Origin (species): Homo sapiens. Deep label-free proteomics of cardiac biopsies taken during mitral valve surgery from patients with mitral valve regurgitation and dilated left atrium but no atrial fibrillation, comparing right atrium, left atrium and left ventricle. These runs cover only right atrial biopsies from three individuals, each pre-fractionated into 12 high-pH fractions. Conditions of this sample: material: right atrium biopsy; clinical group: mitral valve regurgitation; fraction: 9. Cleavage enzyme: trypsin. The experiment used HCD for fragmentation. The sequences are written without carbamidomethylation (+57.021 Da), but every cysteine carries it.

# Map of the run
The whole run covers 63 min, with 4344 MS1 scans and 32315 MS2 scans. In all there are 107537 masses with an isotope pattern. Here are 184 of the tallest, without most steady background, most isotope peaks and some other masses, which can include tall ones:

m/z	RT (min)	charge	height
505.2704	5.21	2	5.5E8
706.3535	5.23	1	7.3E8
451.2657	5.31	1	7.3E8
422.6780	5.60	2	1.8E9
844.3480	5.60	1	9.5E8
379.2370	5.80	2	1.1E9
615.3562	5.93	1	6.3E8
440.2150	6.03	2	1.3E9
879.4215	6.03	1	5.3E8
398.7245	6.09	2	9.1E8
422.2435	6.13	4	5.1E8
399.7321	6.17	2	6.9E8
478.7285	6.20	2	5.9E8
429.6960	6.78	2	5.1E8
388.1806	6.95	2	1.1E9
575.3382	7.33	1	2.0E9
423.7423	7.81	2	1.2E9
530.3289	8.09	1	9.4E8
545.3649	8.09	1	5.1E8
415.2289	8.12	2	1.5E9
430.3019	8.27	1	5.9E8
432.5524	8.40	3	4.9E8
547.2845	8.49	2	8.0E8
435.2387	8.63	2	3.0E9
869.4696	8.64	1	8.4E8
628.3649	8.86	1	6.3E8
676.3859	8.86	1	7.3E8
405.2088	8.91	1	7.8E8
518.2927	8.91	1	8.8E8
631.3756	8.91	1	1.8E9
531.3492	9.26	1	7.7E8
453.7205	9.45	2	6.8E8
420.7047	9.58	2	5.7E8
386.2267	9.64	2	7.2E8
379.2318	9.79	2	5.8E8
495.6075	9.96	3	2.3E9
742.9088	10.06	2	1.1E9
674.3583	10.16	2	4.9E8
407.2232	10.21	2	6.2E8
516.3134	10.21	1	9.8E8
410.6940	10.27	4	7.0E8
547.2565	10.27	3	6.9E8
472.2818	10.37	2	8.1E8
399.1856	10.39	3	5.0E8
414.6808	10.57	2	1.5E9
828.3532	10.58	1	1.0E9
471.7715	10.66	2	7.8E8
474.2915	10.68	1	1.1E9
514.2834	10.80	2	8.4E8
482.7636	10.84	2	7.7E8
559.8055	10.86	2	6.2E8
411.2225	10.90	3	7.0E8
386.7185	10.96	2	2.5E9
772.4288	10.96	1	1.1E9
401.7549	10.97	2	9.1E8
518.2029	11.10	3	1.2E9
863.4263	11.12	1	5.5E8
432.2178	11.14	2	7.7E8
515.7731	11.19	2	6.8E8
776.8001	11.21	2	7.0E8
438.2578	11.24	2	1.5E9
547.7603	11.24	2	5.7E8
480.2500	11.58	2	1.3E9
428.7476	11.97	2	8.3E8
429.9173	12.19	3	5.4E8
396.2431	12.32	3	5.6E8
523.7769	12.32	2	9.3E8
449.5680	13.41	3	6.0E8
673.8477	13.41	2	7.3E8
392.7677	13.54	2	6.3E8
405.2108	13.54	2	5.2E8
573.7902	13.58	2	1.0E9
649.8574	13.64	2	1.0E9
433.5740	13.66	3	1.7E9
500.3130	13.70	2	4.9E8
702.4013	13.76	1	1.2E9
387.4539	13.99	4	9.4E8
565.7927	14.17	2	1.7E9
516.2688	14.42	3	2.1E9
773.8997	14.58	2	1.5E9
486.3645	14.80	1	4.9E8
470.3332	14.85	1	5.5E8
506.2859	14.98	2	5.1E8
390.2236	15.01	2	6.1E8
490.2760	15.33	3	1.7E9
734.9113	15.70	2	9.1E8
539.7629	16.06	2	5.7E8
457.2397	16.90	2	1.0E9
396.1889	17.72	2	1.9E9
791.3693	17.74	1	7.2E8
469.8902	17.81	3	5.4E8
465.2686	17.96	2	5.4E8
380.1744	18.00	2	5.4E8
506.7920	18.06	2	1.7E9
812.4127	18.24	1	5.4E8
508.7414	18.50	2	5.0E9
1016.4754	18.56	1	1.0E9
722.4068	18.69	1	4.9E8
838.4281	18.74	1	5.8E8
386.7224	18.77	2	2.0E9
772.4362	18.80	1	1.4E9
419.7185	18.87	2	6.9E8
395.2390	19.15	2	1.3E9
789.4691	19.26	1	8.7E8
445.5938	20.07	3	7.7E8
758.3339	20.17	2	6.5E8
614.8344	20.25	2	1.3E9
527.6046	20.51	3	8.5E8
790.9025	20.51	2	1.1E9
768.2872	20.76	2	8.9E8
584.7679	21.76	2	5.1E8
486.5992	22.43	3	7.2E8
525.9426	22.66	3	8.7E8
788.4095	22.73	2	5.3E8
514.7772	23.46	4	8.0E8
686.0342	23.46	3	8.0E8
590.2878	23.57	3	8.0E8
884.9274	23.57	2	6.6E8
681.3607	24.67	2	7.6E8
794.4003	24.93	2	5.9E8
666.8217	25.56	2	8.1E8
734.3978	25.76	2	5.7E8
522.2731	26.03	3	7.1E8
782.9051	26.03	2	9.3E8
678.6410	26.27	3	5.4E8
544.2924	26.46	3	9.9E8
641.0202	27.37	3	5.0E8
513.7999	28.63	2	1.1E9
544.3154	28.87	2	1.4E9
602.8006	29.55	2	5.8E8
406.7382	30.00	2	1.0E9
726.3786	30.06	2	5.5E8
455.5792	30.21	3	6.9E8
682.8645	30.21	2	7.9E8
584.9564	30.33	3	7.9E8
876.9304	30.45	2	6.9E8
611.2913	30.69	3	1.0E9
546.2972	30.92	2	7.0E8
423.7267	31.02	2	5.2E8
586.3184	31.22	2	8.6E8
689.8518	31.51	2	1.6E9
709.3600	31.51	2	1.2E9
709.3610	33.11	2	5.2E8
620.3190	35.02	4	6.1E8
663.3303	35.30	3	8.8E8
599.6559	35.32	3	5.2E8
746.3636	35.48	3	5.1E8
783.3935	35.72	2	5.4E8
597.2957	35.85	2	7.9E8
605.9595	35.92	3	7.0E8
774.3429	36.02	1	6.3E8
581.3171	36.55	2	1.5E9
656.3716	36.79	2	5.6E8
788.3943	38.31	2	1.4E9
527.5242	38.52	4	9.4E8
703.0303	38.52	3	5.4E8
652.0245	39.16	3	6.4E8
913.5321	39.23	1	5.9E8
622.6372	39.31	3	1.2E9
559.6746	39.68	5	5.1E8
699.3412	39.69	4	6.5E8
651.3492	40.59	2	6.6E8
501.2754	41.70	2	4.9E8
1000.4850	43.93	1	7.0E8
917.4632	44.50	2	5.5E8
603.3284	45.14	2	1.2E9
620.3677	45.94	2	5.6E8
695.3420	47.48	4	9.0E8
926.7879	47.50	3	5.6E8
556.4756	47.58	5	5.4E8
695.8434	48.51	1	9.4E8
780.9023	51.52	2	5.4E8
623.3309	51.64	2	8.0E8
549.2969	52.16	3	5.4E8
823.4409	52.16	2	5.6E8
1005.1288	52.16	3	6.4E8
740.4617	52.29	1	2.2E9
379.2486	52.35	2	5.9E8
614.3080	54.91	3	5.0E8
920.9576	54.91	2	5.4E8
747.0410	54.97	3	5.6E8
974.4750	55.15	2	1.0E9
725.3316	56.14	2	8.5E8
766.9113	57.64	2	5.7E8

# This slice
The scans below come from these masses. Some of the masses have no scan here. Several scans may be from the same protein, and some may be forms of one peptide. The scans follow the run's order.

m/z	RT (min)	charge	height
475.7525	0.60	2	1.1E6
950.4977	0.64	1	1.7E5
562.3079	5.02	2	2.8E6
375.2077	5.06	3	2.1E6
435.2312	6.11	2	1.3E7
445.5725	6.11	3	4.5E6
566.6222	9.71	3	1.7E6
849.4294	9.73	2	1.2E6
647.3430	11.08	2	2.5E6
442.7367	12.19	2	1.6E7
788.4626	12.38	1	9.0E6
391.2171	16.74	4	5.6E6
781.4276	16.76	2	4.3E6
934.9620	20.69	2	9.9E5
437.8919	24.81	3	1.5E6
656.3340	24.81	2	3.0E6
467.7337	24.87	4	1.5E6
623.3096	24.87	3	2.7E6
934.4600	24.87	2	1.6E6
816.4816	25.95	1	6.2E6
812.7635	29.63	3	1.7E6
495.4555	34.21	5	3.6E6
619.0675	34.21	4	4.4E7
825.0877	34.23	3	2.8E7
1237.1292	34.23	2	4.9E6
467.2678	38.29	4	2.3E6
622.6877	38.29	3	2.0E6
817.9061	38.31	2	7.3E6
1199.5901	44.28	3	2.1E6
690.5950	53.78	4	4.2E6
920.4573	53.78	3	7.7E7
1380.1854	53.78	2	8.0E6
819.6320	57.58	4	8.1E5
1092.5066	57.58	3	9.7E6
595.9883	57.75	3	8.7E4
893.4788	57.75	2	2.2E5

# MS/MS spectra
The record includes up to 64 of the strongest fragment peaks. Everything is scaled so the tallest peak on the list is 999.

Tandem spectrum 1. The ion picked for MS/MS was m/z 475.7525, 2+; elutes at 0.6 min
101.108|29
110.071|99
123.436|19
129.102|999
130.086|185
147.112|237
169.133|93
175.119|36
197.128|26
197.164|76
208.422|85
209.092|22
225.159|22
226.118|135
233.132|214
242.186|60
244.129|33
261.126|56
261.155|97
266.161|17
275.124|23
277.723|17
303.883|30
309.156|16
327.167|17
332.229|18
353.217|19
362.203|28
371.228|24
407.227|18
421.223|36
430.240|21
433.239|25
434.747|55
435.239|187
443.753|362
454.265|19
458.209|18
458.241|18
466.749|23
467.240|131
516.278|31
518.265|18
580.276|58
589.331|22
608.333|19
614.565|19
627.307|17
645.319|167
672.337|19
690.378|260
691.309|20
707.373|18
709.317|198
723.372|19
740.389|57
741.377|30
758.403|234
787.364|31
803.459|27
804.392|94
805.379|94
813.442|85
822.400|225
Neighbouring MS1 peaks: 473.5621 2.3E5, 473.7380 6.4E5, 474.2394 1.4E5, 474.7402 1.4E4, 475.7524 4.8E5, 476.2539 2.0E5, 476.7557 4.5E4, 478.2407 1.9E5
Top candidate: KLEM(ox)ATNK 0.99
Source protein: Switch-associated protein 70 (SWAP70, Q9UH65)
Fragment annotation:
ion	m/z
y1	147.112
y2	261.155
y3	362.203
y4	433.239
y5	580.276
y6	709.317
y7	822.400
b2	242.186
b3	371.228
b4	518.265
b7	804.392
y1-H2O	129.102
y1-NH3	130.086
y2-NH3	244.129
y5-CH4SO	516.278
y6-CH4SO	645.319
y6-H2O	691.309
y7-CH4SO	758.403
y7-NH3	805.379
b2-NH3	225.159
b3-H2O	353.217
b4-CH4SO	454.265
b6-H2O	672.337
b7-CH4SO	740.389
b7-NH3	787.364
a1	101.108
precursor-CH4SO 2+	443.753
precursor-H2O 2+	466.749
precursor-NH3 2+	467.240

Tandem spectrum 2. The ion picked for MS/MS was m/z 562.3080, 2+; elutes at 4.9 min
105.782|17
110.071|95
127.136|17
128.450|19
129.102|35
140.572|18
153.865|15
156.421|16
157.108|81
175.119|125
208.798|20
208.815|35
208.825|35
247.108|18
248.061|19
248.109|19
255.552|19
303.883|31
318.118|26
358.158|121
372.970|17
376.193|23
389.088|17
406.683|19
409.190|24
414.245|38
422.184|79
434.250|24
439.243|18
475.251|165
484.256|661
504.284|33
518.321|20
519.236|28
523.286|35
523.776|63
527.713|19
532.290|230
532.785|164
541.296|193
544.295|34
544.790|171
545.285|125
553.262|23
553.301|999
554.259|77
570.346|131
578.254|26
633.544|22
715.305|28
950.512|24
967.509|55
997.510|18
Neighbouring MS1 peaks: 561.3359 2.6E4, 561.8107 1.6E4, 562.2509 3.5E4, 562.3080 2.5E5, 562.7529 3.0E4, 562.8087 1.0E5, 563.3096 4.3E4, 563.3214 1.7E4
Top candidate: RPQGDRAPAR 0.95
Source protein: Dystroglycan 1 (DAG1, Q14118)
Fragment annotation:
ion	m/z
y1	175.119
y4	414.245
y5	570.346
y9	967.509
y9 2+	484.256
b4	439.243
b9 2+	475.251
y1-H2O	157.108
precursor-H2O 2+	553.301

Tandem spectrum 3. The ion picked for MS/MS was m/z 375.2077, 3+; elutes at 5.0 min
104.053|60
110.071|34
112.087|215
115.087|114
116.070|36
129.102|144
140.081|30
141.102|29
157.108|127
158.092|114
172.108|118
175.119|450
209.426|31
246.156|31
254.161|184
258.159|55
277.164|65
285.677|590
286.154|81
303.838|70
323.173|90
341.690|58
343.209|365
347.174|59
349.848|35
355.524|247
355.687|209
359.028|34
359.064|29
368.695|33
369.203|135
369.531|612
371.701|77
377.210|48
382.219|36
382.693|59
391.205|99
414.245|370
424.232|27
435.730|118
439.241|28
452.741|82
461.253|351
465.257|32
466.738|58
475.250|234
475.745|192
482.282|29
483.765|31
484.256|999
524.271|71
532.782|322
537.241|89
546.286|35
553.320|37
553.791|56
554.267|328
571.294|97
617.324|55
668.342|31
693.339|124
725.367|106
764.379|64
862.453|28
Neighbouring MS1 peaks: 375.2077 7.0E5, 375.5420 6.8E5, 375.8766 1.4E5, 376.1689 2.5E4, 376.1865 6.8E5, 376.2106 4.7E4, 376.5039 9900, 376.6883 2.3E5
The same neutral mass as scan 2, at another charge and at about the same time. The peaks in common include that scan's b4, b9 2+, y1, y4 and y9 2+.
Top candidate: RPQGDRAPAR 0.99
Source protein: Dystroglycan 1 (DAG1, Q14118)
Fragment annotation:
ion	m/z
y1	175.119
y2	246.156
y3	343.209
y3 2+	172.108
y4	414.245
y5 2+	285.677
y7 2+	371.701
y8 2+	435.730
y9 2+	484.256
y9 3+	323.173
b2	254.161
b3	382.219
b4	439.241
b5	554.267
b6 2+	355.687
b7 2+	391.205
b9 2+	475.250
y1-H2O	157.108
y1-NH3	158.092
y5-NH3	553.320
y5-NH3 2+	277.164
y6-NH3	668.342
y7-NH3	725.367
y9-NH3 2+	475.745
b5-NH3	537.241
b6-NH3	693.339
b6-NH3 2+	347.174
b7-NH3	764.379
b7-NH3 2+	382.693
b9-NH3 2+	466.738
precursor-H2O 3+	369.203
precursor-NH3 3+	369.531
imm. R-NH3	112.087

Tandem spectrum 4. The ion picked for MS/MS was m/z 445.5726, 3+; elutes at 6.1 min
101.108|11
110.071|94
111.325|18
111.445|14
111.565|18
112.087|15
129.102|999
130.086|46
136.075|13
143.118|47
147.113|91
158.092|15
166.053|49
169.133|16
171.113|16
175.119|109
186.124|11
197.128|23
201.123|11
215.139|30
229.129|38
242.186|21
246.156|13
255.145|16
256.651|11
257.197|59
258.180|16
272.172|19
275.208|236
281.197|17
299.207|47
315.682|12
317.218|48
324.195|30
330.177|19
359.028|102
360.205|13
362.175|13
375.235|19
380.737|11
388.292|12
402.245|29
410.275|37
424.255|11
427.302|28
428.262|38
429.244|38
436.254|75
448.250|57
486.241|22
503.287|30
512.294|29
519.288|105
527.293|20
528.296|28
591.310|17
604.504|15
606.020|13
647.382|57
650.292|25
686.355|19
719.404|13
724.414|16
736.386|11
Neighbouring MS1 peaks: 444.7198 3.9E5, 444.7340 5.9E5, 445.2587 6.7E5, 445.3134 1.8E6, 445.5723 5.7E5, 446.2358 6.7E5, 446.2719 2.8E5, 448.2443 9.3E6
Top candidate: RGGSQLSHHSLR 0.90
Source protein: Isoform 11 of Sorbin and SH3 domain-containing protein 1 (SORBS1, Q9BX66-11)
Fragment annotation:
ion	m/z
y1	175.119
y3	375.235
y4	512.294
y4 2+	256.651
y6	736.386
b5	486.241
b7	686.355
y1-NH3	158.092
imm. H	110.071
imm. R-NH3	112.087

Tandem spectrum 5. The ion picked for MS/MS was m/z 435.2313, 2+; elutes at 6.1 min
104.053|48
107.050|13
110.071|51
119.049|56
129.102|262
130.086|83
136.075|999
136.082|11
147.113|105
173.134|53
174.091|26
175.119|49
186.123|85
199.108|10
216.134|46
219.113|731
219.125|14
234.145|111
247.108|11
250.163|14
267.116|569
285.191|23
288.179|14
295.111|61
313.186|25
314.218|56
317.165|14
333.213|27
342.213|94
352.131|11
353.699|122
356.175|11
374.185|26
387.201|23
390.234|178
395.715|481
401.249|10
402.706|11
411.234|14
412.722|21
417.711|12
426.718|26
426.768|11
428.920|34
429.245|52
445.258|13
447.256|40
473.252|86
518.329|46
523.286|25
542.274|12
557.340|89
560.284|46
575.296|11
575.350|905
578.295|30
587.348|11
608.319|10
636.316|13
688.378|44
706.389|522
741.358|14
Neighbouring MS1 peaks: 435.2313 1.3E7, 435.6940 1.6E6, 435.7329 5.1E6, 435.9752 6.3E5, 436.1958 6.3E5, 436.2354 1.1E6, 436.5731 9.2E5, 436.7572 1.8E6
Top candidate: YMGKGVSK 0.99
Source protein: Alpha-enolase (ENO1, P06733)
Fragment annotation:
ion	m/z
y1	147.113
y2	234.145
y3	333.213
y4	390.234
y5	518.329
y6	575.350
y6 2+	288.179
y7	706.389
y7 2+	353.699
b2	295.111
b3	352.131
b6	636.316
y1-H2O	129.102
y1-NH3	130.086
y2-H2O	216.134
y6-H2O	557.340
y7-H2O	688.378
a2	267.116
a6	608.319
precursor-NH3 2+	426.718
internal-GK	186.123
internal-KGV	285.191
internal-MGK	317.165
internal-GKGV	342.213
internal-MGKG	374.185
imm. M	104.053
imm. Y	136.075

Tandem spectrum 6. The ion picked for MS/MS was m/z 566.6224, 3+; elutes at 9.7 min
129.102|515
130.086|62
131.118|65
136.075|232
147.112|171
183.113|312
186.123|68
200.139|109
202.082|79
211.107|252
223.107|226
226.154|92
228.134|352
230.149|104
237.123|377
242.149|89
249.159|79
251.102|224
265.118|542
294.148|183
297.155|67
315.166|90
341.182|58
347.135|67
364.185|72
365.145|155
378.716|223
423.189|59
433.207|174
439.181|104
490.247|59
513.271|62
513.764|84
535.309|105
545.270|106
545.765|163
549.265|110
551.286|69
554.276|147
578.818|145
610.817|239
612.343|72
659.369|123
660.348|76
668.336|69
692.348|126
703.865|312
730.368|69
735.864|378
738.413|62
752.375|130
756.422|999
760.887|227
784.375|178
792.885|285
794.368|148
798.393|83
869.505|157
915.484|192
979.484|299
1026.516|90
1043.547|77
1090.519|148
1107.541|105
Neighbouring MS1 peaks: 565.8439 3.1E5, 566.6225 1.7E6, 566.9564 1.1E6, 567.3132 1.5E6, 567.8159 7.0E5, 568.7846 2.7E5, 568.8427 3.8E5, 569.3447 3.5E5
Top candidate: LNSYIQGKNEKEM(ox)K 0.99
Source protein: Heme-binding protein 2 (HEBP2, Q9Y5Z4)
Fragment annotation:
ion	m/z
y1	147.112
y2	294.148
y3	423.189
y4	551.286
y6	794.368
y8	979.484
y8 2+	490.247
y9	1107.541
y9 2+	554.276
y10 2+	610.817
y11 2+	692.348
y12 2+	735.864
y13 2+	792.885
b2	228.134
b3	315.166
y1-H2O	129.102
y1-NH3	130.086
y2-CH4SO	230.149
y6-CH4SO	730.368
y8-CH4SO	915.484
y9-CH4SO	1043.547
y9-NH3	1090.519
y9-H2O 2+	545.270
y9-NH3 2+	545.765
y10-CH4SO 2+	578.818
y11-CH4SO 2+	660.348
y12-CH4SO 2+	703.865
y13-CH4SO 2+	760.887
y13-NH3 2+	784.375
b2-NH3	211.107
b3-H2O	297.155
a2	200.139
internal-NSY-H2O	347.135
internal-SYI	364.185
internal-NSY	365.145
imm. Y	136.075

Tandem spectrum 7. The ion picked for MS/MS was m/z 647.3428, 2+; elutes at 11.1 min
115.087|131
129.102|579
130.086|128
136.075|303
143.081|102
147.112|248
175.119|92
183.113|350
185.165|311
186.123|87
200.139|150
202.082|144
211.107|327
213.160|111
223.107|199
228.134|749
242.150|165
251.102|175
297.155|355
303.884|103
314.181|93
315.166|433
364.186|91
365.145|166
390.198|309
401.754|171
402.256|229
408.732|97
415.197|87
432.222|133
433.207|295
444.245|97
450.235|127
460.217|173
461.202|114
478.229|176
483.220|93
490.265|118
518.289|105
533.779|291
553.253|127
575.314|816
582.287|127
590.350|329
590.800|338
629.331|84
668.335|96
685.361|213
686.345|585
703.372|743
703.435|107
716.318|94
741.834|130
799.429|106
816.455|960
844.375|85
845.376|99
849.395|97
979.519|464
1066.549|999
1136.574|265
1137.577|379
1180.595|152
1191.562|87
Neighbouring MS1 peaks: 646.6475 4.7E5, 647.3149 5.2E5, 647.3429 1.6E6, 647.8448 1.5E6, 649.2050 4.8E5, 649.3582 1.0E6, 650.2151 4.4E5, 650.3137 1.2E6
Relative to scan 6, the neutral mass is about 404.17 Da lighter. Shared peaks include that scan's b2, b3 and y1. Moved by the same mass, divided by the ion's charge: scan 6's y6 to 390.198 (y3 here), y8 to 575.314 (y5 here), y9 to 703.372 (y6 here), y10 2+ to 408.732 (y7 2+ here), y11 2+ to 490.265 (y8 2+ here).
Top candidate: LNSYIQGKNEK 0.99
Source protein: Heme-binding protein 2 (HEBP2, Q9Y5Z4)
Fragment annotation:
ion	m/z
y1	147.112
y3	390.198
y4	518.289
y5	575.314
y6	703.372
y7	816.455
y7 2+	408.732
y8	979.519
y8 2+	490.265
y9	1066.549
y9 2+	533.779
y10	1180.595
y10 2+	590.800
b2	228.134
b3	315.166
b4	478.229
y1-H2O	129.102
y1-NH3	130.086
y6-H2O	685.361
y6-NH3	686.345
y7-NH3	799.429
y10-NH3 2+	582.287
b2-NH3	211.107
b3-H2O	297.155
b4-H2O	460.217
b4-NH3	461.202
a2	200.139
a4	450.235
internal-GK	186.123
internal-NS	202.082
internal-SY-CO	223.107
internal-IQ	242.150
internal-SY	251.102
internal-QGK	314.181
internal-SYI	364.186
internal-NSY	365.145
imm. Y	136.075

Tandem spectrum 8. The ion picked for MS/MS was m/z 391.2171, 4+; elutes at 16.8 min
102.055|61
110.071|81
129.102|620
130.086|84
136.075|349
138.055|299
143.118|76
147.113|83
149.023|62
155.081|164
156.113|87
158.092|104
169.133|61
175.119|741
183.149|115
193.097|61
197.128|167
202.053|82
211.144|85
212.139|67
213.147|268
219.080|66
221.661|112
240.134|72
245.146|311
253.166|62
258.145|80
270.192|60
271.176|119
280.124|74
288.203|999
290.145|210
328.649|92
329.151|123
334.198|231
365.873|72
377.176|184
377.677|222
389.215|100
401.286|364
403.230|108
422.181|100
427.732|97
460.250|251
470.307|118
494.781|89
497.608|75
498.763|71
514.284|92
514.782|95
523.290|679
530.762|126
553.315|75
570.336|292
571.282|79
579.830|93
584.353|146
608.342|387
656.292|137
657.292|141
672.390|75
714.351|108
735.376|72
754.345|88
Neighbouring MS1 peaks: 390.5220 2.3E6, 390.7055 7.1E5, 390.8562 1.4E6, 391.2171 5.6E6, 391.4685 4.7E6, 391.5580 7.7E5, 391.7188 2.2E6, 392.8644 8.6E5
Top candidate: AM(ox)KGLGTRDNTLIR 0.99
Source protein: Annexin A6 (ANXA6, P08133)
Fragment annotation:
ion	m/z
y1	175.119
y2	288.203
y3	401.286
y8 2+	494.781
y9 2+	523.290
y10 2+	579.830
y11 2+	608.342
y12 2+	672.390
y13 3+	497.608
b2	219.080
b10 2+	530.762
y1-NH3	158.092
y2-H2O	270.192
y2-NH3	271.176
y9-H2O 2+	514.284
y9-NH3 2+	514.782
b2-CH4SO	155.081

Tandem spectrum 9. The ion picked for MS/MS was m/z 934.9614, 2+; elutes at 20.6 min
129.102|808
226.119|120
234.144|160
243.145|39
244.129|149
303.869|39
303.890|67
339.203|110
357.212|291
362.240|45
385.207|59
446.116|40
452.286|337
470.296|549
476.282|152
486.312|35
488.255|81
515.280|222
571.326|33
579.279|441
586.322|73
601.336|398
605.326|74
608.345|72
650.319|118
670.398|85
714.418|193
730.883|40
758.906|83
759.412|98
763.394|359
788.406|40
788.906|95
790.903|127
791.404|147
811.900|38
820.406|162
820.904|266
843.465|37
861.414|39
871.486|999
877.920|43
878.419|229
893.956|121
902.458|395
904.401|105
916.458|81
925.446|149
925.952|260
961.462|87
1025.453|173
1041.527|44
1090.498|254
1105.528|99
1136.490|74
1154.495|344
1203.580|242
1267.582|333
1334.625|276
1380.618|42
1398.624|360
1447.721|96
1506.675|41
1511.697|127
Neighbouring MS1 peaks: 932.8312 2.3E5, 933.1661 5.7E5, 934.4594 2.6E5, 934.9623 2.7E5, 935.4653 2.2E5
Top candidate: IDKLMIEM(ox)DGTENKSK at M+1 0.99
Source protein: Alpha-enolase (ENO1, P06733)
Fragment annotation:
ion	m/z
y2	234.144
y3	362.240
y4	476.282
y5	605.326
y7	763.394
y8	878.419
y9	1025.453
y10	1154.495
y11	1267.582
y12	1398.624
y13	1511.697
y14 2+	820.406
y15 2+	877.920
b3	357.212
b4	470.296
b5	601.336
b6	714.418
b7	843.465
b9	1105.528
b13	1506.675
b15 2+	861.414
y1-H2O	129.102
y9-CH4SO	961.462
y10-CH4SO	1090.498
y10-H2O	1136.490
y11-CH4SO	1203.580
y12-CH4SO	1334.625
y12-H2O	1380.618
y14-CH4SO 2+	788.406
y14-NH3 2+	811.900
b3-H2O	339.203
b4-H2O	452.286
b9-CH4SO	1041.527
precursor-CH4SO 2+	902.458
precursor-H2O 2+	925.446
precursor-NH3 2+	925.952
internal-NK	243.145
internal-DK	244.129
internal-KLMI	486.312
internal-DKLM	488.255
y14-CH4SO 2+ iso1	788.906
y14 2+ iso1	820.904

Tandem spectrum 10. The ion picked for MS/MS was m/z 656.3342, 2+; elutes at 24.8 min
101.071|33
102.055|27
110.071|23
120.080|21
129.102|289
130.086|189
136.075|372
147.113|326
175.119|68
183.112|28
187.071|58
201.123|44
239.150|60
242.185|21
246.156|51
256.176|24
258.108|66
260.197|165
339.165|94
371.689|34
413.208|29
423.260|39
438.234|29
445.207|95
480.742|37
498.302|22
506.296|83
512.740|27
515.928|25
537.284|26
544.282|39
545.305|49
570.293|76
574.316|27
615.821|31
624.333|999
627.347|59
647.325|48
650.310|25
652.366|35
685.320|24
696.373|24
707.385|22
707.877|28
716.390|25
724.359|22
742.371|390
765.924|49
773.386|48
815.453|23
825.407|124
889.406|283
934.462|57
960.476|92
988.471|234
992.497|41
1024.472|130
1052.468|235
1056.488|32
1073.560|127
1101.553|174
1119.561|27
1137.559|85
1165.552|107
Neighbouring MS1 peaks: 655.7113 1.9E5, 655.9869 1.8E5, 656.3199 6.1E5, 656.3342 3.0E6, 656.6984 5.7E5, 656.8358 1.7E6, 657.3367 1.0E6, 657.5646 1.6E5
Top candidate: VRELEDM(ox)YLK 0.99
Source protein: Switch-associated protein 70 (SWAP70, Q9UH65)
Fragment annotation:
ion	m/z
y1	147.113
y2	260.197
y3	423.260
y4	570.293
y5	685.320
y8	1056.488
b2	256.176
b4	498.302
b5	627.347
b6	742.371
b6 2+	371.689
b7	889.406
b7 2+	445.207
b8	1052.468
b9	1165.552
y1-H2O	129.102
y1-NH3	130.086
y2-H2O	242.185
y4-CH4SO	506.296
y8-CH4SO	992.497
b2-NH3	239.150
b6-H2O	724.359
b7-CH4SO	825.407
b8-CH4SO	988.471
b9-CH4SO	1101.553
a8	1024.472
a9	1137.559
precursor-CH4SO 2+	624.333
precursor-H2O 2+	647.325
imm. E	102.055
imm. Y	136.075

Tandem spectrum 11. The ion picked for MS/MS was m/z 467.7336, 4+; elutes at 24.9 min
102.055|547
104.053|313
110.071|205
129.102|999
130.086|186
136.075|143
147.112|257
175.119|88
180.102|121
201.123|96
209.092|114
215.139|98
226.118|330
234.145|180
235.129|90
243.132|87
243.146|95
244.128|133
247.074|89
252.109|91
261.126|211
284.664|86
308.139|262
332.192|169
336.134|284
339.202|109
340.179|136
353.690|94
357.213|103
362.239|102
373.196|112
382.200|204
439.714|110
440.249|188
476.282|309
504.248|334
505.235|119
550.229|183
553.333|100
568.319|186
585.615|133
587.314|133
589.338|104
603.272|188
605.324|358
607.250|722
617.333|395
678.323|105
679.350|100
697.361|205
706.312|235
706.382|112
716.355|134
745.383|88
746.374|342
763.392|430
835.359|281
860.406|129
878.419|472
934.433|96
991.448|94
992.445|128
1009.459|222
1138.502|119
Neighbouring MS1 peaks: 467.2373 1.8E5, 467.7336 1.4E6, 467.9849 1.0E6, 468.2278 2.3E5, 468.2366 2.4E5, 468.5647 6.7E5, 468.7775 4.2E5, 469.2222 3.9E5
Top candidate: IDKLM(ox)IEMDGTENKSK 0.99
Source protein: Alpha-enolase (ENO1, P06733)
Fragment annotation:
ion	m/z
y1	147.112
y2	234.145
y3	362.239
y4	476.282
y5	605.324
y6 2+	353.690
y7	763.392
y7 2+	382.200
y8	878.419
y8 2+	439.714
y9	1009.459
y9 2+	505.235
y10	1138.502
y15 3+	585.615
b3	357.213
b5	617.333
y1-H2O	129.102
y1-NH3	130.086
y5-H2O	587.314
y7-H2O	745.383
y7-NH3	746.374
y7-H2O 2+	373.196
y8-H2O	860.406
y9-H2O	991.448
b3-H2O	339.202
b5-CH4SO	553.333
a2	201.123
a5	589.338
internal-IE-CO	215.139
internal-IE	243.132
internal-NK	243.146
internal-DK	244.128
internal-MD	247.074
internal-LM(ox)	261.126
internal-DKLM(ox)	504.248
imm. E	102.055
imm. M	104.053

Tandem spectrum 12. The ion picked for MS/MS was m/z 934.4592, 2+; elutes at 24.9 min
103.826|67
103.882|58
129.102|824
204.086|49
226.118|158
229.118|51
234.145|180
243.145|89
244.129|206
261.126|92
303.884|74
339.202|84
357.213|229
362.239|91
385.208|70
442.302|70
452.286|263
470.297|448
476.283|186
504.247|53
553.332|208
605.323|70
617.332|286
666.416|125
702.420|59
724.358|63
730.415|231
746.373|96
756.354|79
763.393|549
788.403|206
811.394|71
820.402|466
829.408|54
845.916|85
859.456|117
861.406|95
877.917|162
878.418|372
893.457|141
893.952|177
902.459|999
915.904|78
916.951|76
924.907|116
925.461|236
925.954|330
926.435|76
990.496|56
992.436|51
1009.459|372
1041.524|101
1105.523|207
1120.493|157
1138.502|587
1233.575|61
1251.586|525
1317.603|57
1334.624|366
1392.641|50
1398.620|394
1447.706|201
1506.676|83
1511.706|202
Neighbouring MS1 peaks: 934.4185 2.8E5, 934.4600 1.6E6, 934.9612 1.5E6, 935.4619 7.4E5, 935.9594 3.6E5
The same neutral mass as scan 11, at another charge and at about the same time. Shared peaks include that scan's y2, y3, y4, y5, y7, y8, y9 and y10.
Top candidate: IDKLM(ox)IEMDGTENKSK 0.99
Source protein: Alpha-enolase (ENO1, P06733)
Fragment annotation:
ion	m/z
y2	234.145
y3	362.239
y4	476.283
y5	605.323
y7	763.393
y8	878.418
y9	1009.459
y10	1138.502
y11	1251.586
y12	1398.620
y13	1511.706
y13 2+	756.354
y14 2+	820.402
y15 2+	877.917
b2	229.118
b3	357.213
b4	470.297
b5	617.332
b6	730.415
b7	859.456
b8	990.496
b9	1105.523
b12	1392.641
b13	1506.676
b15 2+	861.406
y1-H2O	129.102
y7-NH3	746.373
y9-NH3	992.436
y10-H2O	1120.493
y11-H2O	1233.575
y12-CH4SO	1334.624
y13-CH4SO	1447.706
y13-CH4SO 2+	724.358
y14-CH4SO 2+	788.403
y14-H2O 2+	811.394
y15-CH4SO 2+	845.916
b3-H2O	339.202
b4-H2O	452.286
b5-CH4SO	553.332
b6-CH4SO	666.416
b9-CH4SO	1041.524
a4	442.302
a6	702.420
precursor-CH4SO 2+	902.459
precursor-H2O 2+	925.461
precursor-NH3 2+	925.954
internal-NK	243.145
internal-DK	244.129
internal-LM(ox)	261.126
internal-DKLM(ox)	504.247

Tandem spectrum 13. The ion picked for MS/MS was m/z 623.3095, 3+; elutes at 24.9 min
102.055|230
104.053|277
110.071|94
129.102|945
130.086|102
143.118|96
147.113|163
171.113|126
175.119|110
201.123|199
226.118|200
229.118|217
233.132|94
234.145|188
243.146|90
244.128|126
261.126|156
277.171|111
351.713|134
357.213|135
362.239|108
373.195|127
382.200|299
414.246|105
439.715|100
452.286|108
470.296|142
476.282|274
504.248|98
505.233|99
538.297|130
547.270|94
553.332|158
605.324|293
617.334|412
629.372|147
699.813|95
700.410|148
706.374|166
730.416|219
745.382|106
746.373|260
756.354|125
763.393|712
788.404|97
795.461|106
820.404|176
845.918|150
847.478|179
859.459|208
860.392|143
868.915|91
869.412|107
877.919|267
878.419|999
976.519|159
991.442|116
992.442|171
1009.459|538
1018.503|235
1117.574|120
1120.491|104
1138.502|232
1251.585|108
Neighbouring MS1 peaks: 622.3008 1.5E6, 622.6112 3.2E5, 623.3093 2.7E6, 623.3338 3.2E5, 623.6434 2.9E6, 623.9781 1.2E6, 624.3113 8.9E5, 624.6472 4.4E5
Same neutral mass as scan 11, in a different charge state and at about the same time. Shared peaks include scan 11's y5, y7, y7 2+, y8, y8 2+, y9, y9 2+ and y10.
Top candidate: IDKLM(ox)IEMDGTENKSK 0.99
Source protein: Alpha-enolase (ENO1, P06733)
Fragment annotation:
ion	m/z
y1	147.113
y2	234.145
y3	362.239
y4	476.282
y5	605.324
y6	706.374
y7	763.393
y7 2+	382.200
y8	878.419
y8 2+	439.715
y9	1009.459
y9 2+	505.233
y10	1138.502
y11	1251.585
y12 2+	699.813
y13 2+	756.354
y14 2+	820.404
y14 3+	547.270
y15 2+	877.919
b2	229.118
b3	357.213
b4	470.296
b5	617.334
b6	730.416
b7	859.459
y1-H2O	129.102
y1-NH3	130.086
y7-H2O	745.382
y7-NH3	746.373
y7-H2O 2+	373.195
y9-H2O	991.442
y9-NH3	992.442
y10-H2O	1120.491
y14-CH4SO 2+	788.404
y15-CH4SO 2+	845.918
y15-H2O 2+	868.915
y15-NH3 2+	869.412
b4-H2O	452.286
b5-CH4SO	553.332
b7-CH4SO	795.461
a2	201.123
internal-LM(ox)-CO	233.132
internal-NK	243.146
internal-DK	244.128
internal-LM(ox)	261.126
internal-DKLM(ox)	504.248
imm. E	102.055
imm. M	104.053
Likely interfering peptide: GIVEFASKPAAR/2 at m/z 623.35, with b2 171.113, y1 175.119, y4 414.246, y6 629.372, y7 700.410, y8 847.478, y9 976.519

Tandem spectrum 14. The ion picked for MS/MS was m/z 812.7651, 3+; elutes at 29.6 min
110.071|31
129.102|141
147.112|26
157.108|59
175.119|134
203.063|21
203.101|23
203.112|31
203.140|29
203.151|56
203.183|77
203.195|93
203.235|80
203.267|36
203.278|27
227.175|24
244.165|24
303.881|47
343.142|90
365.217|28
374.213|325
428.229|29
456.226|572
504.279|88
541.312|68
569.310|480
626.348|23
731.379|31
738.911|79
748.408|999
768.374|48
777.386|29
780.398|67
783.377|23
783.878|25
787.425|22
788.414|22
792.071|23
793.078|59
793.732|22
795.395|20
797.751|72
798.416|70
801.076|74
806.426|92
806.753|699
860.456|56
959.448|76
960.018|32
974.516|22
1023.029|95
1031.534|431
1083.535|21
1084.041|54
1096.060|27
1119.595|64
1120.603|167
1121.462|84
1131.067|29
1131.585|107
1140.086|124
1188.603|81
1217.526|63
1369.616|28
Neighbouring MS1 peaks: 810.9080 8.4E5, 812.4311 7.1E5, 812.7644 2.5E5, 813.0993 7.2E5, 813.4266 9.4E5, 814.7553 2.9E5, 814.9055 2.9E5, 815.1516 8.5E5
Top candidate: RILISLATGHREEGGENLDQAR at M+1 0.90
Source protein: Annexin A6 (ANXA6, P08133)
Fragment annotation:
ion	m/z
y1	175.119
y3	374.213
y9	959.448
y11	1217.526
y20 2+	1083.535
y21 2+	1140.086
b13 2+	738.911
b16 2+	860.456
b19 2+	1031.534
b21 2+	1131.067
y1-H2O	157.108
y21-NH3 2+	1131.585
b15-NH3 2+	787.425
b19-NH3 2+	1023.029
precursor-H2O 3+	806.426
precursor-NH3 3+	806.753
imm. H	110.071
y20 2+ iso1	1084.041

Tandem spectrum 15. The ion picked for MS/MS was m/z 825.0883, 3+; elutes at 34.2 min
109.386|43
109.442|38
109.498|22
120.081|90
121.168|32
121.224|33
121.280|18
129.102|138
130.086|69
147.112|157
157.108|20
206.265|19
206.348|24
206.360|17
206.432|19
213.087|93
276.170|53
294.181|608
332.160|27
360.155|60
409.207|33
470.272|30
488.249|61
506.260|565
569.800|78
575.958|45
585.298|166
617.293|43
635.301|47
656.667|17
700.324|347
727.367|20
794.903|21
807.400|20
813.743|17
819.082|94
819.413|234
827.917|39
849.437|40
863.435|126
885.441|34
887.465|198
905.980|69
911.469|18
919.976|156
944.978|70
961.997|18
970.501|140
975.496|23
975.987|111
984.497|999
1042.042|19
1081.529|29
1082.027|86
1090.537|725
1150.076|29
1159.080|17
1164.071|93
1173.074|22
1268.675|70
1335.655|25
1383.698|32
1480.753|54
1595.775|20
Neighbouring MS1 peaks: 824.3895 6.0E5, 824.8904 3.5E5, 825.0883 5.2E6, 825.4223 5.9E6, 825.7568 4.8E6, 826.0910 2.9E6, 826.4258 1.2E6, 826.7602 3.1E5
Top candidate: RIAEDDGKPRPAFSNALEPDFK 0.99
Source protein: Dystroglycan 1 (DAG1, Q14118)
Fragment annotation:
ion	m/z
y1	147.112
y2	294.181
y3	409.207
y4	506.260
y5	635.301
y12	1335.655
y14 2+	794.903
y16 2+	887.465
y17 2+	944.978
y21 2+	1159.080
b4	470.272
b5	585.298
b6	700.324
b8	885.441
b10 2+	569.800
b15 2+	827.917
b16 2+	863.435
b17 2+	919.976
b18 2+	984.497
b20 2+	1090.537
b21 2+	1164.071
y1-H2O	129.102
y1-NH3	130.086
y2-H2O	276.170
y4-H2O	488.249
y5-H2O	617.293
y21-H2O 2+	1150.076
b17-NH3 2+	911.469
b18-H2O 2+	975.496
b18-NH3 2+	975.987
b20-H2O 2+	1081.529
b20-NH3 2+	1082.027
precursor-H2O 3+	819.082
internal-PD	213.087
internal-PDF	360.155
imm. F	120.081
precursor-H2O 3+ iso1	819.413

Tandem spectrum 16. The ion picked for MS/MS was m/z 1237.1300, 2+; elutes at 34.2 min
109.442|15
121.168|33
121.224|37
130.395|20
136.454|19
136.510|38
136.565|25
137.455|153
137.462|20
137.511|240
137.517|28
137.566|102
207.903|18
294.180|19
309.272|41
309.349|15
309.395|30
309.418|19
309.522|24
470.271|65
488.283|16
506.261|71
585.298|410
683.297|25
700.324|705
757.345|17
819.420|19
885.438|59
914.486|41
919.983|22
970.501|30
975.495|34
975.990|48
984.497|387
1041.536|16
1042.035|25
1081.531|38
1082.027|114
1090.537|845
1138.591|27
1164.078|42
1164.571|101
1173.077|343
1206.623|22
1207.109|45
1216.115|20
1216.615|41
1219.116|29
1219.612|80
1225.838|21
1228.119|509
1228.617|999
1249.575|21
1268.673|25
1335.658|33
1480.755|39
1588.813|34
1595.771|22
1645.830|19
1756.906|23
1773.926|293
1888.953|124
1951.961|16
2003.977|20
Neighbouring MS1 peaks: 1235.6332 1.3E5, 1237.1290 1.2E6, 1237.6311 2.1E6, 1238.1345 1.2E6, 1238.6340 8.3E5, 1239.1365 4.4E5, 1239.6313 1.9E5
Same neutral mass as scan 15, at another charge and at about the same time. Shared peaks include that scan's b8, b17 2+, b18 2+, b20 2+, b21 2+, y2, y4 and y12.
Top candidate: RIAEDDGKPRPAFSNALEPDFK 0.99
Source protein: Dystroglycan 1 (DAG1, Q14118)
Fragment annotation:
ion	m/z
y2	294.180
y4	506.261
y7	819.420
y12	1335.658
y14	1588.813
y16	1773.926
y17	1888.953
y18	2003.977
b4	470.271
b5	585.298
b6	700.324
b7	757.345
b8	885.438
b10	1138.591
b17 2+	919.983
b18 2+	984.497
b20 2+	1090.537
b21 2+	1164.078
y16-NH3	1756.906
b6-NH3	683.297
b18-H2O 2+	975.495
b18-NH3 2+	975.990
b20-H2O 2+	1081.531
b20-NH3 2+	1082.027
precursor-H2O 2+	1228.119
precursor-NH3 2+	1228.617
b21 2+ iso1	1164.571

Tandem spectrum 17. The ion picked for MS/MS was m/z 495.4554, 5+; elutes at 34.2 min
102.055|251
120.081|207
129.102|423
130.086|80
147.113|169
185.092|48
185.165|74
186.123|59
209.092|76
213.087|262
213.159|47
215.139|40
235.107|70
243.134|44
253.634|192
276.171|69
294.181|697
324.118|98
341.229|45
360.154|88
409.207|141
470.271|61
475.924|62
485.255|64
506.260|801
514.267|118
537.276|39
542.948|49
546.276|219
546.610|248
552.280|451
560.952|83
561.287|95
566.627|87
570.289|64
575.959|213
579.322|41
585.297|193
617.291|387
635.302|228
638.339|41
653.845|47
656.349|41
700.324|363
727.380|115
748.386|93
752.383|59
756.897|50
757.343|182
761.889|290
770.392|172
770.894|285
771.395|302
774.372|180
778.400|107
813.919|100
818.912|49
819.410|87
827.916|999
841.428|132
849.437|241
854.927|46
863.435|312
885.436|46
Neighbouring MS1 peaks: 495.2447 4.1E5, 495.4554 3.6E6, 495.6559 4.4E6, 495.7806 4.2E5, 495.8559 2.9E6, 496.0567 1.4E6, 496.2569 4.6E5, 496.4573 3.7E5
Same neutral mass as scan 15, in a different charge state and at about the same time. Shared peaks include that scan's b8, b15 2+, b16 2+, y1, y2, y3, y4 and y5.
Top candidate: RIAEDDGKPRPAFSNALEPDFK 0.99
Source protein: Dystroglycan 1 (DAG1, Q14118)
Fragment annotation:
ion	m/z
y1	147.113
y2	294.181
y3	409.207
y4	506.260
y4 2+	253.634
y5	635.302
y6	748.386
b3	341.229
b4	470.271
b5	585.297
b6	700.324
b7	757.343
b8	885.436
b12 2+	653.845
b13 2+	727.380
b13 3+	485.255
b14 2+	770.894
b14 3+	514.267
b15 2+	827.916
b15 3+	552.280
b16 2+	863.435
b16 3+	575.959
y1-H2O	129.102
y1-NH3	130.086
y2-H2O	276.171
y5-H2O	617.291
b10-NH3 2+	561.287
b14-H2O 2+	761.889
b15-H2O 2+	818.912
b16-NH3 2+	854.927
internal-PD-CO	185.092
internal-GK	186.123
internal-PD	213.087
internal-LE-CO	215.139
internal-FS	235.107
internal-LE	243.134
internal-PDF	360.154
internal-PRPAFS	656.349
imm. E	102.055
imm. F	120.081
b14 2+ iso1	771.395
b15-H2O 2+ iso1	819.410

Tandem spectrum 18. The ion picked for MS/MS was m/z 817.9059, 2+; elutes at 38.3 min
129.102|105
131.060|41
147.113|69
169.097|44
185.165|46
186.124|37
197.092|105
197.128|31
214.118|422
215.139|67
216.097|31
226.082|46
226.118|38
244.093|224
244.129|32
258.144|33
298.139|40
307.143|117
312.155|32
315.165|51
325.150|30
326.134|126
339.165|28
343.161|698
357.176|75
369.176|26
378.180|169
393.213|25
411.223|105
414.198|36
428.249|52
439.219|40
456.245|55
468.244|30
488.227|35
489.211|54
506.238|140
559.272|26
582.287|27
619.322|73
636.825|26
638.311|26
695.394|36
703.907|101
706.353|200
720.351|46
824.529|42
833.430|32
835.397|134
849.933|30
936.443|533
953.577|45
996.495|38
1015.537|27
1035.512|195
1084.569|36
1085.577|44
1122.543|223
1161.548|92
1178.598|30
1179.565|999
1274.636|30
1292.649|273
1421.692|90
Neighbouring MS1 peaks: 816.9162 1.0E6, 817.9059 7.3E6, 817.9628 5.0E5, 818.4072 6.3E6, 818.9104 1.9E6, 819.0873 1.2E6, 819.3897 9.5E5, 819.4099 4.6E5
Top candidate: VNQ(deam)IGSVTESLQACK 0.65; else VNQ(deam)IGSVTESIQACK 0.35
Source protein: Alpha-enolase (ENO1, P06733) (or a close relative)
Fragment annotation (first sequence):
ion	m/z
y1	147.113
y2	307.143
y3	378.180
y4	506.238
y5	619.322
y6	706.353
y7	835.397
y8	936.443
y9	1035.512
y10	1122.543
y11	1179.565
y12	1292.649
y13	1421.692
b2	214.118
b3	343.161
b4	456.245
y1-H2O	129.102
y4-H2O	488.227
y4-NH3	489.211
y11-H2O	1161.548
y12-H2O	1274.636
y12-NH3 2+	638.311
b2-NH3	197.092
b3-H2O	325.150
b3-NH3	326.134
b4-NH3	439.219
b6-H2O	582.287
a2	186.124
a3	315.165
a4	428.249
internal-NQ(deam)-CO	216.097
internal-GSV-H2O	226.118
internal-NQ(deam)	244.093
internal-GSV	244.129
internal-IGS	258.144
internal-NQ(deam)I	357.176
internal-NQ(deam)IG	414.198

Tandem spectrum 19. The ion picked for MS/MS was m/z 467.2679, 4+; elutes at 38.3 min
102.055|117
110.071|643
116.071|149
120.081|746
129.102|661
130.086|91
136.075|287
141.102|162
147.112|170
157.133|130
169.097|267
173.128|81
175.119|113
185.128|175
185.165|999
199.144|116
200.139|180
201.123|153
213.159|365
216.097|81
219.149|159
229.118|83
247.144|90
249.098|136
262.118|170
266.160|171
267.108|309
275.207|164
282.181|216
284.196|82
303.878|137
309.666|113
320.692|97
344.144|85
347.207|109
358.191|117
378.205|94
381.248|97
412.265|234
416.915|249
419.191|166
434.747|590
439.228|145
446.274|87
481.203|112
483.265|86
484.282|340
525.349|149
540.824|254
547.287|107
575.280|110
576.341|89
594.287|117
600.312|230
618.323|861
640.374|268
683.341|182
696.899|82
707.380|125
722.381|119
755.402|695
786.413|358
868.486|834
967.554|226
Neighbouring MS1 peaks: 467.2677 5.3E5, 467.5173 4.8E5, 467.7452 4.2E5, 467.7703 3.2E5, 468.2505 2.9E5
Top candidate: AKFVGDPALVLN(deam)DIHKK 0.99
Source protein: Dystroglycan 1 (DAG1, Q14118)
Fragment annotation:
ion	m/z
y1	147.112
y2	275.207
y3	412.265
y4	525.349
y5	640.374
y5 2+	320.692
y6	755.402
y6 2+	378.205
y7	868.486
y7 2+	434.747
y8	967.554
y8 2+	484.282
y9 2+	540.824
y10 2+	576.341
y11 3+	416.915
b2	200.139
b3	347.207
b4	446.274
b6	618.323
b6 2+	309.666
b7 2+	358.191
b8	786.413
y1-H2O	129.102
y1-NH3	130.086
b6-H2O	600.312
internal-PA-CO	141.102
internal-AL-CO	157.133
internal-PA	169.097
internal-AL	185.128
internal-LV-CO	185.165
internal-LN(deam)-CO	201.123
internal-LV	213.159
internal-FV-CO	219.149
internal-LN(deam)	229.118
internal-FV	247.144
internal-HK	266.160
internal-PAL	282.181
internal-ALV	284.196
internal-LN(deam)D	344.144
internal-PALV	381.248
internal-FVGD	419.191
internal-N(deam)DIH	481.203
imm. H	110.071
imm. F	120.081

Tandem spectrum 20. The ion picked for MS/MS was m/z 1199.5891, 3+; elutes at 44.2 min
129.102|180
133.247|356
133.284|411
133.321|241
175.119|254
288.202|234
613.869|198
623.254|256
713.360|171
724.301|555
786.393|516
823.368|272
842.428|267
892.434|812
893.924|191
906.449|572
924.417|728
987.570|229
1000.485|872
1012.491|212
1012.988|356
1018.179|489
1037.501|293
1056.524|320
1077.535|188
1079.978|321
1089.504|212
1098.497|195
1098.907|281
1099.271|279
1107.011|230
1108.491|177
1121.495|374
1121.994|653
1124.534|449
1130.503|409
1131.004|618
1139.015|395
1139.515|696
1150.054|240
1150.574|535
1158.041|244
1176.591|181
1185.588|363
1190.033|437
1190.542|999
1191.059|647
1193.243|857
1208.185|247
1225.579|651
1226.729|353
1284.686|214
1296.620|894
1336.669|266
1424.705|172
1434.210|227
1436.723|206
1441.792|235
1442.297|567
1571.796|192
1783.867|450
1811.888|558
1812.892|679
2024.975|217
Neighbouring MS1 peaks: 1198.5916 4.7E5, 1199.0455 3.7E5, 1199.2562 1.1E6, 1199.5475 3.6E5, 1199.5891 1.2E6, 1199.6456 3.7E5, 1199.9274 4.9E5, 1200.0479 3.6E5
Top candidate: IAEDDGKPRPAFSNALEPDFKATSITVTGSGSCR at M+2 0.90
Source protein: Dystroglycan 1 (DAG1, Q14118)
Fragment annotation:
ion	m/z
y1	175.119
y6	623.254
y7	724.301
y8	823.368
y9	924.417
y10	1037.501
y11	1124.534
y12	1225.579
y13	1296.620
y14	1424.705
y15 2+	786.393
y17	1783.867
y17 2+	892.434
b11	1150.574
b17	1811.888
b17 2+	906.449
b19 2+	1012.491
b22 2+	1185.588
b22-H2O 2+	1176.591
precursor-NH3 3+	1193.243
b19 2+ iso1	1012.988
b17 iso1	1812.892

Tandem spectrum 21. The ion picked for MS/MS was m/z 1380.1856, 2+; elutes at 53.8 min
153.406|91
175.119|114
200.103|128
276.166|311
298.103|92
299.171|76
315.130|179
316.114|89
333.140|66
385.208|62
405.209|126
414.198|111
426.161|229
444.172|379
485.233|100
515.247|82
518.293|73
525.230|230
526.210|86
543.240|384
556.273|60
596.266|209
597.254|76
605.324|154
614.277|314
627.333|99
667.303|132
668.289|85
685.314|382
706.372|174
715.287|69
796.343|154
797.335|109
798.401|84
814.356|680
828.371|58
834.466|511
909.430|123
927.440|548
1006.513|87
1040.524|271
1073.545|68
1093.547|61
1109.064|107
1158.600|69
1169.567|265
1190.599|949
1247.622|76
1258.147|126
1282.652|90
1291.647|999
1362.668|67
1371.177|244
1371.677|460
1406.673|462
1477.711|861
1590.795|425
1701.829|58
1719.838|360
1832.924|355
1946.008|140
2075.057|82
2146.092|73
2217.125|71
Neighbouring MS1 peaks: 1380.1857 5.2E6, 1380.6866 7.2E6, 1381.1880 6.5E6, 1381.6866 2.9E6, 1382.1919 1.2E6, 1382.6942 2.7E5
Top candidate: EDAQVAAEILEIADTPSGDKTSLETR 0.99
Source protein: Annexin A6 (ANXA6, P08133)
Fragment annotation:
ion	m/z
y1	175.119
y2	276.166
y3	405.209
y4	518.293
y5	605.324
y6	706.372
y7	834.466
y9	1006.513
y10	1093.547
y11	1190.599
y12	1291.647
y13	1406.673
y14	1477.711
y15	1590.795
y16	1719.838
y17	1832.924
y18	1946.008
y19	2075.057
y20	2146.092
y20 2+	1073.545
y21	2217.125
y21 2+	1109.064
y22 2+	1158.600
y24 2+	1258.147
b3	316.114
b4	444.172
b5	543.240
b6	614.277
b7	685.314
b8	814.356
b9	927.440
b10	1040.524
b11	1169.567
b12	1282.652
y16-H2O	1701.829
b3-H2O	298.103
b4-H2O	426.161
b5-H2O	525.230
b5-NH3	526.210
b6-H2O	596.266
b6-NH3	597.254
b7-H2O	667.303
b7-NH3	668.289
b8-H2O	796.343
b8-NH3	797.335
b9-H2O	909.430
a5	515.247
precursor-H2O 2+	1371.177
precursor-NH3 2+	1371.677
internal-AQ	200.103
internal-AQV	299.171
internal-DAQ	315.130
internal-AAEI	385.208
internal-DAQV	414.198
internal-PSGDK	485.233

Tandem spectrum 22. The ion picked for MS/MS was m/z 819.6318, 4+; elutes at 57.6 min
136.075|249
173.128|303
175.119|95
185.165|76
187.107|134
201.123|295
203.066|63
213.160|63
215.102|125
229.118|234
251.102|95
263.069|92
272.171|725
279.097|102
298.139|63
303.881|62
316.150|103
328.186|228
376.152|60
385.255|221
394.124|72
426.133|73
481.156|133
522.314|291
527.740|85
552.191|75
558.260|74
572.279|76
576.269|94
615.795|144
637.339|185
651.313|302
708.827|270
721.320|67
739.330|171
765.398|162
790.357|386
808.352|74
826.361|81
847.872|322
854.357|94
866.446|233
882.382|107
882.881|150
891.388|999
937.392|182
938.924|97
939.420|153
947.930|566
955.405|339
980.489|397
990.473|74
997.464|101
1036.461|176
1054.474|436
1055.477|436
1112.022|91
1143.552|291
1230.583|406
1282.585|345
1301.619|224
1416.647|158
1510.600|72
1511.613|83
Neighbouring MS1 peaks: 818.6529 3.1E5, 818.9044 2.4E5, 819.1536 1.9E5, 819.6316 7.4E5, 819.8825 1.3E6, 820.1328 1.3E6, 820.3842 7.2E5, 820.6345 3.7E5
Top candidate: SLIDM(ox)YSEVLDVLSDYDASYNTQDHLPR 0.98
Source protein: Dynamin-like GTPase OPA1, mitochondrial (OPA1, O60313)
Fragment annotation:
ion	m/z
y1	175.119
y2	272.171
y3	385.255
y4	522.314
y5	637.339
y6	765.398
y7	866.446
y8	980.489
y9	1143.552
y9 2+	572.279
y10	1230.583
y10 2+	615.795
y11	1301.619
y11 2+	651.313
y12	1416.647
y12 2+	708.827
y13 2+	790.357
y14 2+	847.872
y15 2+	891.388
y16 2+	947.930
y17 2+	997.464
b2	201.123
b5	576.269
b6	739.330
b7	826.361
b8	955.405
b9	1054.474
b11	1282.585
y15-H2O 2+	882.382
y15-NH3 2+	882.881
y16-H2O 2+	938.924
y16-NH3 2+	939.420
b5-H2O	558.260
b6-H2O	721.320
b7-H2O	808.352
b8-H2O	937.392
b9-CH4SO	990.473
b9-H2O	1036.461
a2	173.128
internal-VL-CO	185.165
internal-DV-CO	187.107
internal-SD	203.066
internal-VL	213.160
internal-DV	215.102
internal-ID	229.118
internal-YS	251.102
internal-DM(ox)	263.069
internal-DY	279.097
internal-SEV-H2O	298.139
internal-SEV	316.150
internal-VLD	328.186
internal-IDM(ox)	376.152
internal-DYD	394.124
internal-DM(ox)Y	426.133
internal-SDYD	481.156
imm. Y	136.075
b9 iso1	1055.477

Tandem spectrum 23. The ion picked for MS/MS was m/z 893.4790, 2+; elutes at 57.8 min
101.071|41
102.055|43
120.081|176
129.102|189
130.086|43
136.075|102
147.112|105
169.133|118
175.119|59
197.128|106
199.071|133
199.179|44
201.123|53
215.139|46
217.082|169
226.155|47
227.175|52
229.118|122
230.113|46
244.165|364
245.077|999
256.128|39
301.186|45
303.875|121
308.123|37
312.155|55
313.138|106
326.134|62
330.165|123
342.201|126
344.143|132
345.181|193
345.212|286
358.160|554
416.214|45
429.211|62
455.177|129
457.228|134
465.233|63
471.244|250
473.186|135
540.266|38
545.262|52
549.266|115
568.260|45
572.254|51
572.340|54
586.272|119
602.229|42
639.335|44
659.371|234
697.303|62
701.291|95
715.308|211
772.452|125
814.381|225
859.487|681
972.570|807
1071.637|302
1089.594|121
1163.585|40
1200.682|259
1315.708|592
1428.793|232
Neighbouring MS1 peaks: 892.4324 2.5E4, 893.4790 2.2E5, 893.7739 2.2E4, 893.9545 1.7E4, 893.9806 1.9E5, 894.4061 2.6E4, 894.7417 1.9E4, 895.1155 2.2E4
Top candidate: N(deam)EILDEVISLSQVTPK 0.99
Source protein: Dynamin-like GTPase OPA1, mitochondrial (OPA1, O60313)
Fragment annotation:
ion	m/z
y1	147.112
y2	244.165
y3	345.212
y5	572.340
y6	659.371
y7	772.452
y8	859.487
y9	972.570
y10	1071.637
y11	1200.682
y12	1315.708
y13	1428.793
b2	245.077
b3	358.160
b4	471.244
b5	586.272
b6	715.308
b7	814.381
y1-H2O	129.102
y1-NH3	130.086
y2-H2O	226.155
b5-H2O	568.260
b6-H2O	697.303
a2	217.082
a3	330.165
internal-IL-CO	199.179
internal-IS	201.123
internal-IL	227.175
internal-LD	229.118
internal-DEV-H2O	326.134
internal-ILD	342.201
internal-DEV	344.143
internal-SLSQ	416.214
internal-LDEV	457.228
imm. Q	101.071
imm. E	102.055

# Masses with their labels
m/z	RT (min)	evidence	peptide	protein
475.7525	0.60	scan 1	KLEM(ox)ATNK	SWAP70
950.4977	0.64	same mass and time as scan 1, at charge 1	KLEM(ox)ATNK	SWAP70
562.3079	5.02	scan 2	RPQGDRAPAR	DAG1
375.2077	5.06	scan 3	RPQGDRAPAR	DAG1
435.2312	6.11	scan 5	YMGKGVSK	ENO1
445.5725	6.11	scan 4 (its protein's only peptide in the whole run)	RGGSQLSHHSLR	SORBS1 (rests on one peptide)
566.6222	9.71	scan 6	LNSYIQGKNEKEM(ox)K	HEBP2
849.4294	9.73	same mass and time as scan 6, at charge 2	LNSYIQGKNEKEM(ox)K	HEBP2
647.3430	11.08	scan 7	LNSYIQGKNEK	HEBP2
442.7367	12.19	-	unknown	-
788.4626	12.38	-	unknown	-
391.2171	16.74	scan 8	AM(ox)KGLGTRDNTLIR	ANXA6
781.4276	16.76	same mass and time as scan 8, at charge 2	AM(ox)KGLGTRDNTLIR	ANXA6
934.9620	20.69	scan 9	IDKLMIEM(ox)DGTENKSK at M+1	ENO1
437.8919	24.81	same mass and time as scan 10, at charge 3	VRELEDM(ox)YLK	SWAP70
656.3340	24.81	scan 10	VRELEDM(ox)YLK	SWAP70
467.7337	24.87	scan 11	IDKLM(ox)IEMDGTENKSK	ENO1
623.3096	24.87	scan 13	IDKLM(ox)IEMDGTENKSK	ENO1
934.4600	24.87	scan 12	IDKLM(ox)IEMDGTENKSK	ENO1
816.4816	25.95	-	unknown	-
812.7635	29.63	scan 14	RILISLATGHREEGGENLDQAR at M+1	ANXA6
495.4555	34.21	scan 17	RIAEDDGKPRPAFSNALEPDFK	DAG1
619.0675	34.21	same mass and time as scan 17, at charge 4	RIAEDDGKPRPAFSNALEPDFK	DAG1
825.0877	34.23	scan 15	RIAEDDGKPRPAFSNALEPDFK	DAG1
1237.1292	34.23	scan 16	RIAEDDGKPRPAFSNALEPDFK	DAG1
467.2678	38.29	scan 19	AKFVGDPALVLN(deam)DIHKK	DAG1
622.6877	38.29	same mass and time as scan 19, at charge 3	AKFVGDPALVLN(deam)DIHKK	DAG1
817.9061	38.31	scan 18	VNQ(deam)IGSVTESLQACK (I or L uncertain)	ENO1 (or a close relative)
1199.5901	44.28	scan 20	IAEDDGKPRPAFSNALEPDFKATSITVTGSGSCR at M+2	DAG1
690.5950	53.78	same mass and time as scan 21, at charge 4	EDAQVAAEILEIADTPSGDKTSLETR	ANXA6
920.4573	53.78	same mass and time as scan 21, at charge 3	EDAQVAAEILEIADTPSGDKTSLETR	ANXA6
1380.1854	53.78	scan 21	EDAQVAAEILEIADTPSGDKTSLETR	ANXA6
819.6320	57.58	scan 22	SLIDM(ox)YSEVLDVLSDYDASYNTQDHLPR	OPA1
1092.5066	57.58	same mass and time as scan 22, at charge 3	SLIDM(ox)YSEVLDVLSDYDASYNTQDHLPR	OPA1
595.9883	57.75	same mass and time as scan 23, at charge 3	N(deam)EILDEVISLSQVTPK	OPA1
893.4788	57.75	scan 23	N(deam)EILDEVISLSQVTPK	OPA1

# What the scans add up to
- Scans 1 and 10: 2 peptides of Switch-associated protein 70 (SWAP70, Q9UH65). These scans cover residues 419-428 and 523-530 of its 585 residues.
- Scans 2, 3, 15, 16, 17, 19 and 20: 4 peptides of Dystroglycan 1 (DAG1, Q14118). These scans cover residues 598-607, 610-626 and 680-714 of its 895 residues.
- Scans 5, 9, 11, 12, 13 and 18: 3 peptides of Alpha-enolase (ENO1, P06733). These scans cover residues 57-64, 90-105 and 344-358 of its 434 residues. 1 of the peptides could also come from a close relative.
- Scans 6 and 7: 2 peptides of Heme-binding protein 2 (HEBP2, Q9Y5Z4). These scans cover residues 69-82 of its 205 residues.
- Scans 8, 14 and 21: 3 peptides of Annexin A6 (ANXA6, P08133). These scans cover residues 263-276 and 499-546 of its 673 residues.
- Scans 22 and 23: 2 peptides of Dynamin-like GTPase OPA1, mitochondrial (OPA1, O60313). These scans cover residues 263-290 and 599-614 of its 960 residues.